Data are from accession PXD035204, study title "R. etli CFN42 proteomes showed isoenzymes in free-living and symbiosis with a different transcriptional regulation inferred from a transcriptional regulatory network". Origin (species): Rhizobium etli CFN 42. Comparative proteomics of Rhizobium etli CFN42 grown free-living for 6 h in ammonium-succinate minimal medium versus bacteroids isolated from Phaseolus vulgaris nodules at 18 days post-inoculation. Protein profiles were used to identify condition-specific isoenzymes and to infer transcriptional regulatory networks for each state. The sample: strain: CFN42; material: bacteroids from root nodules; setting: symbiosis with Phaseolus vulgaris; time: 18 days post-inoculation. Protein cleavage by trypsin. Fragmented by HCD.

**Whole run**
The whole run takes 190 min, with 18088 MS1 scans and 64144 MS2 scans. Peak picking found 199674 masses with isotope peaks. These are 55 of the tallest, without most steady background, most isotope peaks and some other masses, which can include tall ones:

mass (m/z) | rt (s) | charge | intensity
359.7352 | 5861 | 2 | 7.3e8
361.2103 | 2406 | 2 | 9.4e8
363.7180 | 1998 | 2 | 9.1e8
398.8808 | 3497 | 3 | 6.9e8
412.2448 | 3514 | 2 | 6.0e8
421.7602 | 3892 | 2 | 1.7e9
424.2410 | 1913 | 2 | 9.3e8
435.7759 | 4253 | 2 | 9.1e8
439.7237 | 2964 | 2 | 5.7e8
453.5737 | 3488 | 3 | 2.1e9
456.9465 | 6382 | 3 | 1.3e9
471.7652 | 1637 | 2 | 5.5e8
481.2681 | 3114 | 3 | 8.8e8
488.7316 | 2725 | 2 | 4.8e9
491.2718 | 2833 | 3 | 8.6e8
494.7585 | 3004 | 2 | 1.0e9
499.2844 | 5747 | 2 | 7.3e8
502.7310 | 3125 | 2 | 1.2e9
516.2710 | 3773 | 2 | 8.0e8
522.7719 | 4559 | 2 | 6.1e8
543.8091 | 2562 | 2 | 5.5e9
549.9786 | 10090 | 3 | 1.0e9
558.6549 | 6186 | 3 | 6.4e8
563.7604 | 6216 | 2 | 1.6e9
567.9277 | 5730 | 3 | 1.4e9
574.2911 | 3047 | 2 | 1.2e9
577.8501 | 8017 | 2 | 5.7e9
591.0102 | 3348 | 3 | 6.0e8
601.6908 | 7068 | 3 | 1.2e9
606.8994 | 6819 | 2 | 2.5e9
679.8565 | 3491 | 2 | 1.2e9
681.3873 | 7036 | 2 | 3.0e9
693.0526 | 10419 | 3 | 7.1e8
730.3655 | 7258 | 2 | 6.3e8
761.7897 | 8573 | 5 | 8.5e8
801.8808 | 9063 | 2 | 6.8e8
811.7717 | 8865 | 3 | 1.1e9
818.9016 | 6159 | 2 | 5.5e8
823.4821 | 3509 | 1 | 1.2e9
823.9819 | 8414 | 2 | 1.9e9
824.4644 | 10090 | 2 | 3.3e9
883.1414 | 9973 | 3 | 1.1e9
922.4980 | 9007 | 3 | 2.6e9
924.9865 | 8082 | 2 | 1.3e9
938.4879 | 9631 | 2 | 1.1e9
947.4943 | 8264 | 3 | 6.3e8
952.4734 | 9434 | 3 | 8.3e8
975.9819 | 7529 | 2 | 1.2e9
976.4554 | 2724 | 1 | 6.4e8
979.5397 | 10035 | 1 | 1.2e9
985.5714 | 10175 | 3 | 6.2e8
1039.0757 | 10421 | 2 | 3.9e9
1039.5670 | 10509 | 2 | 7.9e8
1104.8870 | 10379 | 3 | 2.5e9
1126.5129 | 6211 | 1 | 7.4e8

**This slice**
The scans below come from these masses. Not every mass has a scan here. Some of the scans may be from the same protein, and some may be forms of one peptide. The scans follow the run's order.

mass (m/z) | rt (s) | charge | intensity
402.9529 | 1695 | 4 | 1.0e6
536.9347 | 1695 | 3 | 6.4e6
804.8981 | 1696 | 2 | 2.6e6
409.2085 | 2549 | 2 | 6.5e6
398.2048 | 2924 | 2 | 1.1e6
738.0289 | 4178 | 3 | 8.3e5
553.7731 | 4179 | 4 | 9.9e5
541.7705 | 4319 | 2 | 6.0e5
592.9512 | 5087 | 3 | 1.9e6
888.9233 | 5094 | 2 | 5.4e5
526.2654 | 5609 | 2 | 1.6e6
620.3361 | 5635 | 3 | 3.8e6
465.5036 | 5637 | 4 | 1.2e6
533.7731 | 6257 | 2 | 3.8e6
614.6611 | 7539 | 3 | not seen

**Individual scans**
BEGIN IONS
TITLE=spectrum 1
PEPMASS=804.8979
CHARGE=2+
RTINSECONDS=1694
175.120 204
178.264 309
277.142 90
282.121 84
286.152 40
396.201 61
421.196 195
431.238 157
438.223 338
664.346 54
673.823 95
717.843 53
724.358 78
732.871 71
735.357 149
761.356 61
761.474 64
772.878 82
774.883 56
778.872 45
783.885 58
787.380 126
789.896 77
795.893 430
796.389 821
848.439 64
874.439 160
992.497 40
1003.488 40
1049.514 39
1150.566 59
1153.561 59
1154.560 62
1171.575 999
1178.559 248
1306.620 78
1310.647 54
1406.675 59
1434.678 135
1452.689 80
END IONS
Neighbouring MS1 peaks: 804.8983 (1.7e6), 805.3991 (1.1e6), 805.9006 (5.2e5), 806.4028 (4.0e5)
Possible sequences:
- GSHRPAELSGGEQQR (firm, 99%)
Annotated peaks: y1 = 175.120; b3 = 282.121; y2-NH3 = 286.152; b4-NH3 = 421.196; y3 = 431.238; b4 = 438.223; y12++ = 664.346; b14++ = 717.843; y13-NH3++ = 724.358; y13++ = 732.871; b7 = 735.357; y7 = 761.356; precursor-H2O++ = 795.893; precursor-NH3++ = 796.389; b8 = 848.439; y8 = 874.439; b10 = 992.497; y9 = 1003.488; b11 = 1049.514; a12 = 1150.566; y11-H2O = 1153.561; y11-H2O isotope = 1154.560; y11 = 1171.575; b12 = 1178.559; b13 = 1306.620; y12-NH3 = 1310.647; a14 = 1406.675; b14 = 1434.678

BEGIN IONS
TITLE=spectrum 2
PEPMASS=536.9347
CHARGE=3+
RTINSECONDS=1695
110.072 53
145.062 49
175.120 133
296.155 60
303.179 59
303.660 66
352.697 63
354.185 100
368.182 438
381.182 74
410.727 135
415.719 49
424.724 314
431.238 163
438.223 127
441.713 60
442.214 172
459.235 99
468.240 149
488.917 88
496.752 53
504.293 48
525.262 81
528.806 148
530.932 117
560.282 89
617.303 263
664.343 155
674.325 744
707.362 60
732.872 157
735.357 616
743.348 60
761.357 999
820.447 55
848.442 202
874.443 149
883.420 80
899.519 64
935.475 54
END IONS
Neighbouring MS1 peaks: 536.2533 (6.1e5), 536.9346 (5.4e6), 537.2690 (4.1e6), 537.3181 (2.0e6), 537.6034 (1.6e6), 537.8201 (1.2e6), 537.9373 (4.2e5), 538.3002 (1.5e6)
The same neutral mass as scan 1, in a different charge state and at about the same time. Recurring here: that scan's b7, b8, y1, y3, y7, y8, y12++ and y13++.
Possible sequences:
- GSHRPAELSGGEQQR (firm, 99%)
Annotated peaks: Imm-H = 110.072; b2 = 145.062; y1 = 175.120; y2 = 303.179; b6++ = 303.660; b7++ = 368.182; y7++ = 381.182; b8-H2O++ = 415.719; b8++ = 424.724; y3 = 431.238; b4 = 438.223; b9-H2O++ = 459.235; b9++ = 468.240; y13+++ = 488.917; b10++ = 496.752; b11++ = 525.262; precursor-H2O+++ = 530.932; y4 = 560.282; y5 = 617.303; y12++ = 664.343; y6 = 674.325; a7 = 707.362; y13++ = 732.872; b7 = 735.357; y7-H2O = 743.348; y7 = 761.357; a8 = 820.447; b8 = 848.442; y8 = 874.443; b9 = 935.475

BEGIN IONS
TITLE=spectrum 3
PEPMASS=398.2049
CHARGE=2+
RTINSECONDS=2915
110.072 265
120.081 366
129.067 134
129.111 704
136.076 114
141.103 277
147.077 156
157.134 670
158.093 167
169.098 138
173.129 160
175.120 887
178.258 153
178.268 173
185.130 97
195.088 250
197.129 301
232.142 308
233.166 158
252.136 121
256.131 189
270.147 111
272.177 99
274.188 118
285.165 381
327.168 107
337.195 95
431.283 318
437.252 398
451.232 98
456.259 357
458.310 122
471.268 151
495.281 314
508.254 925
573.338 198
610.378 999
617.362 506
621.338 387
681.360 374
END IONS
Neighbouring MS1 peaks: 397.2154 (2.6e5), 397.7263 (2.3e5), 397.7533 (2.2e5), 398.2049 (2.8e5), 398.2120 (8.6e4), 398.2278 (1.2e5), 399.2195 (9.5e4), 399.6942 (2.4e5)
Possible sequences:
- SSIGFER (good, 95%)
Annotated peaks: Imm-F = 120.081; a2 = 147.077; y1-NH3 = 158.093; y1 = 175.120; b3-H2O = 270.147; b4-H2O = 327.168; y3 = 451.232; y4 = 508.254; y5 = 621.338

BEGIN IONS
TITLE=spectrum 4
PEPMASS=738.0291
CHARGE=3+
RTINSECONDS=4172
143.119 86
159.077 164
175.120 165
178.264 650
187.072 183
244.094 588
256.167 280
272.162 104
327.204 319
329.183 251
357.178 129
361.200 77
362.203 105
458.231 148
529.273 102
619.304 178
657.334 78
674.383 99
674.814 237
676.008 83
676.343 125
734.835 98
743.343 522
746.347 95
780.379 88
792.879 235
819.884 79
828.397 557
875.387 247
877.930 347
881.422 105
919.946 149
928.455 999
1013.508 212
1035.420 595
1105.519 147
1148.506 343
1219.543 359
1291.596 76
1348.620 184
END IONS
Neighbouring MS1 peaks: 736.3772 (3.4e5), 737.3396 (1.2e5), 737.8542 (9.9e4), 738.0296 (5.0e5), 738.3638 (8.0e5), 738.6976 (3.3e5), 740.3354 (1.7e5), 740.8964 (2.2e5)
Possible sequences:
- DAGITVAVHGWSHTNHAGPER (firm, 99%)
Annotated peaks: a2 = 159.077; y1 = 175.120; b2 = 187.072; b3 = 244.094; int. GIT = 272.162; a4 = 329.183; b4 = 357.178; b5 = 458.231; y5 = 529.273; y12++ = 674.814; y19+++ = 676.008; y19+++ isotope = 676.343; y13-NH3++ = 734.835; y13++ = 743.343; y7 = 780.379; y14++ = 792.879; y15-NH3++ = 819.884; y15++ = 828.397; b17++ = 877.930; y8 = 881.422; y17-NH3++ = 919.946; y17++ = 928.455; y19++ = 1013.508; y10 = 1105.519; y11 = 1291.596; y12 = 1348.620

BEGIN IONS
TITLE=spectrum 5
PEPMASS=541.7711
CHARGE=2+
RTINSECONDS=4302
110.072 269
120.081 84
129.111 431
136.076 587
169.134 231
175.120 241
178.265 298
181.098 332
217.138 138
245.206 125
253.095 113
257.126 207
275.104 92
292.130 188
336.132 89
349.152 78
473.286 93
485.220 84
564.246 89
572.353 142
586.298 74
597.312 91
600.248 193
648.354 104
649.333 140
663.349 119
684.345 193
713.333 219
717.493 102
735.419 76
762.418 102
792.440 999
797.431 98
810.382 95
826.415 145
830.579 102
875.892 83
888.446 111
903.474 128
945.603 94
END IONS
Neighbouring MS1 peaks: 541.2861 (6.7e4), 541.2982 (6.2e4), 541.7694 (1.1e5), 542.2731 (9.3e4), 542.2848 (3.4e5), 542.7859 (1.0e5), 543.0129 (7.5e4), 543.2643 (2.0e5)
Possible sequences:
- AGQLLDYM(ox)R (firm, 99%)
Annotated peaks: Imm-Y = 136.076; y1 = 175.120; b3 = 257.126; y3 = 485.220; y4 = 600.248; y5-CH4SO = 649.333; y5 = 713.333; y6-CH4SO = 762.418; y6 = 826.415

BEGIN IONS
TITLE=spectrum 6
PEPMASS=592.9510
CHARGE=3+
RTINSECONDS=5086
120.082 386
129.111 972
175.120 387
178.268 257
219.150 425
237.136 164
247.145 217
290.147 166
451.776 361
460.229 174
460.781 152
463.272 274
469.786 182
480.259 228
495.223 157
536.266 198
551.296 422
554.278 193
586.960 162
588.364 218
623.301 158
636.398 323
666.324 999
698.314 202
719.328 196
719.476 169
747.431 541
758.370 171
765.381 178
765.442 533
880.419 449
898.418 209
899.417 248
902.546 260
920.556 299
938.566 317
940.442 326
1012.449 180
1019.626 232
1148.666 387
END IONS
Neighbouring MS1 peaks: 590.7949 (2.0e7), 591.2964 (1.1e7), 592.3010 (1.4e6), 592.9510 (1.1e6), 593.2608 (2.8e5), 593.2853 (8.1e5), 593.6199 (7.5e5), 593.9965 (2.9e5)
Possible sequences:
- VHMSVSQQDVDASFAR (firm, 99%)
Annotated peaks: Imm-F = 120.082; y1 = 175.120; b2 = 237.136; y4 = 480.259; b5-H2O = 536.266; y5 = 551.296; b5 = 554.278; b6-H2O = 623.301; y6 = 666.324; y8 = 880.419; b9 = 1012.449

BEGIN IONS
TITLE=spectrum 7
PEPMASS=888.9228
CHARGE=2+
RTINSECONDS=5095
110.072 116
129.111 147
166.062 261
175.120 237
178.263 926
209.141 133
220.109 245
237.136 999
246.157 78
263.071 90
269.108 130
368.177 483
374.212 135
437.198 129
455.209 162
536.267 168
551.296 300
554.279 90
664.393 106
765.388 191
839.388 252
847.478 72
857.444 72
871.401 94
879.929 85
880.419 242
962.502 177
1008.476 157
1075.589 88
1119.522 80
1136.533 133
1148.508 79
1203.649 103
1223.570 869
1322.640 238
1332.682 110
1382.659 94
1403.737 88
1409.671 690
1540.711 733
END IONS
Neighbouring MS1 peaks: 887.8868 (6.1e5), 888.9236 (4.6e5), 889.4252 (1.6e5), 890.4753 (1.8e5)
The same neutral mass as scan 6, at another charge and at about the same time. The peaks in common include scan 6's b2, b5, y1, y5 and y8.
Possible sequences:
- VHMSVSQQDVDASFAR (firm, 99%)
Annotated peaks: Imm-H = 110.072; y1 = 175.120; a2 = 209.141; b2 = 237.136; y2 = 246.157; int. HM = 269.108; b3 = 368.177; b4-H2O = 437.198; b4 = 455.209; b5-H2O = 536.267; y5 = 551.296; b5 = 554.279; y7 = 765.388; y15++ = 839.388; y8 = 880.419; y9 = 1008.476; y10 = 1136.533; y11 = 1223.570; y12 = 1322.640; y13 = 1409.671; y14 = 1540.711

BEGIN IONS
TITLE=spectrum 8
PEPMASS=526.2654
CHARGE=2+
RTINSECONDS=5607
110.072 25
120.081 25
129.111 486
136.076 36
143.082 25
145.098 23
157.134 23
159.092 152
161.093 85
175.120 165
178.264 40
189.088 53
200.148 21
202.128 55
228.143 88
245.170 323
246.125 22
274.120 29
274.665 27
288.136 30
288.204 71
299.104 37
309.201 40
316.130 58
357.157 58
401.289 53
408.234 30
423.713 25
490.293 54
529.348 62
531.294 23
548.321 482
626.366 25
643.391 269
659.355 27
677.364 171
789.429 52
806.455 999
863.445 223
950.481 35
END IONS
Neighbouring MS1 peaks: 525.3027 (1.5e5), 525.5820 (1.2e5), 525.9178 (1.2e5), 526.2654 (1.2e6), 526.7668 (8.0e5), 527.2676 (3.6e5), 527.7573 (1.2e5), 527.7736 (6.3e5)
Possible sequences:
- TSWEPLYR (firm, 98%)
Annotated peaks: Imm-Y = 136.076; Imm-W = 159.092; a2 = 161.093; y1 = 175.120; b2 = 189.088; y4++ = 274.665; b3-H2O = 357.157; y6-NH3++ = 423.713; y4-NH3 = 531.294; y4 = 548.321; y5-H2O = 659.355; y5 = 677.364; y6 = 863.445; y7 = 950.481

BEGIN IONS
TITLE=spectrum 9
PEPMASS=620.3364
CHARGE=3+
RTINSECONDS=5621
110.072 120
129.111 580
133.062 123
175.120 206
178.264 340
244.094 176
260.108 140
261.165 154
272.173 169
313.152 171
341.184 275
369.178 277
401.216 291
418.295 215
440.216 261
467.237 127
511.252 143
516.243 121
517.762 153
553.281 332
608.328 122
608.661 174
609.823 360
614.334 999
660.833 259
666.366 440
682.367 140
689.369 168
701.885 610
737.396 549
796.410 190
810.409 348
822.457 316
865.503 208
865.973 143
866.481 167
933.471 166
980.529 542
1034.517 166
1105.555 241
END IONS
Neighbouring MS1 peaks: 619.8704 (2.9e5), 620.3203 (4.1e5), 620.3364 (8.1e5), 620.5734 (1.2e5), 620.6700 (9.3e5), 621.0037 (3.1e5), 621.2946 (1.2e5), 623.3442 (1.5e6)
Possible sequences:
- QSGLAALIATHNHELAGR (firm, 99%)
Annotated peaks: Imm-H = 110.072; y1 = 175.120; b4-NH3 = 369.178; b5-NH3 = 440.216; y8++ = 467.237; b6-NH3 = 511.252; y9++ = 517.762; y10++ = 553.281; y11++ = 609.823; precursor-H2O+++ = 614.334; y12++ = 666.366; y6 = 682.367; y13++ = 701.885; y14++ = 737.396; y7 = 796.410; y16++ = 822.457; y17++ = 865.973; y17++ isotope = 866.481; y8 = 933.471; y9 = 1034.517; y10 = 1105.555

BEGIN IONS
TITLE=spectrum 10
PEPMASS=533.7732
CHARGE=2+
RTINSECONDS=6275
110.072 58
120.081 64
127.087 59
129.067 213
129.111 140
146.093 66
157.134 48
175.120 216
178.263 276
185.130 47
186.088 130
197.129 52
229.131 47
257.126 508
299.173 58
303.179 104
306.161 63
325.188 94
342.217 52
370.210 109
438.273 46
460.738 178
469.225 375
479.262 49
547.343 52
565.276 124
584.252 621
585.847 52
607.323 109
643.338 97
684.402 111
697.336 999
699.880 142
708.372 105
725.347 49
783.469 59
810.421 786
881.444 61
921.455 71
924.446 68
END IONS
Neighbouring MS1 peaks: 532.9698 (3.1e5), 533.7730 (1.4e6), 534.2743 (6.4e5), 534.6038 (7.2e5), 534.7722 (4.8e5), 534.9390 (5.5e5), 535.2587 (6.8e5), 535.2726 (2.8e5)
Compared with scan 5, this peptide measures about 16.00 Da lighter. Shared peaks include that scan's b3 and y1. Moved by the same mass: that scan's y3 to 469.225, y4 to 584.252, y5 to 697.336, y6 to 810.421.
Possible sequences:
- AGQLLDYMR (firm, 99%)
Annotated peaks: b2 = 129.067; y1 = 175.120; int. GQ = 186.088; a3 = 229.131; b3 = 257.126; int. GQL = 299.173; y2 = 306.161; a4 = 342.217; b4 = 370.210; y7-H2O++ = 460.738; y3 = 469.225; y4 = 584.252; y5 = 697.336; y6 = 810.421; y7-NH3 = 921.455

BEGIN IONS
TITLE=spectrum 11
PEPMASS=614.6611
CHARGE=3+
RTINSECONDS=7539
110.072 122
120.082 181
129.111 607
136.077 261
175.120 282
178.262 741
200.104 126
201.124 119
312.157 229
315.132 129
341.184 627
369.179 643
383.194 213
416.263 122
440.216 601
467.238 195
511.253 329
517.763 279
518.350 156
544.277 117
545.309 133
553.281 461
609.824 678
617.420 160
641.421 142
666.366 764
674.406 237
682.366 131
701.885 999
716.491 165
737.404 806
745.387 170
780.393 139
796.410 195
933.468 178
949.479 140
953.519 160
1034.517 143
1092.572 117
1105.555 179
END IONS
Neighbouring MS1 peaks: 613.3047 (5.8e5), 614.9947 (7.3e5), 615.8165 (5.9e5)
Relative to scan 9, this peptide measures about 17.03 Da lighter. Recurring here: that scan's y9, y9++, y10, y10++, y11++, y12++, y13++ and y14++.
Possible sequences:
- (pyro)-QSGLAALIATHNHELAGR (firm, 99%)
Annotated peaks: Imm-H = 110.072; y1 = 175.120; a4 = 341.184; b4 = 369.179; y4 = 416.263; b5 = 440.216; y8++ = 467.238; b6 = 511.253; y9++ = 517.763; y10-H2O++ = 544.277; y5 = 545.309; y10++ = 553.281; y11++ = 609.824; y12++ = 666.366; y6 = 682.366; y13++ = 701.885; y14++ = 737.404; y7 = 796.410; y8 = 933.468; y9 = 1034.517; y10 = 1105.555

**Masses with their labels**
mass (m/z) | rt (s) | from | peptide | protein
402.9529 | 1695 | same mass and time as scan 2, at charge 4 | GSHRPAELSGGEQQR | lolD
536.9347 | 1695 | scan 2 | GSHRPAELSGGEQQR | lolD
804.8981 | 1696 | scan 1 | GSHRPAELSGGEQQR | lolD
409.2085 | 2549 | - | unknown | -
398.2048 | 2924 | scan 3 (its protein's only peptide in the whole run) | SSIGFER | Probable molecular chaperone small heat shock protein, hsp20 family (Q2KAT7) (rests on one peptide)
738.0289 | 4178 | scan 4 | DAGITVAVHGWSHTNHAGPER | Hypothetical conserved protein (Q2K047)
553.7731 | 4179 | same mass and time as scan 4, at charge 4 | DAGITVAVHGWSHTNHAGPER | Hypothetical conserved protein (Q2K047)
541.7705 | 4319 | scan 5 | AGQLLDYM(ox)R | lolD
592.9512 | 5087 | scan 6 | VHMSVSQQDVDASFAR | Probable peptidyl-prolyl cis-trans isomerase protein (Q2KA82)
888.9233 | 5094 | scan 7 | VHMSVSQQDVDASFAR | Probable peptidyl-prolyl cis-trans isomerase protein (Q2KA82)
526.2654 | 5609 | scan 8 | TSWEPLYR | Hypothetical conserved protein (Q2K047)
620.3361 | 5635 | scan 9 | QSGLAALIATHNHELAGR | lolD
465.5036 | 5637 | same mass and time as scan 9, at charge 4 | QSGLAALIATHNHELAGR | lolD
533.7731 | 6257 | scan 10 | AGQLLDYMR | lolD
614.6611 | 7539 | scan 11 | (pyro)-QSGLAALIATHNHELAGR | lolD

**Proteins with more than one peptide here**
- Scans 1, 2, 5, 9, 10 and 11: 3 peptides of Lipoprotein-releasing system ATP-binding protein LolD (lolD, Q2K9R2). These scans cover residues 127-135, 140-154 and 195-212 of its 227 residues.
- Scans 4 and 8: 2 peptides of Hypothetical conserved protein (RHE_PE00051, Q2K047). These scans cover residues 5-12 and 74-94 of its 250 residues.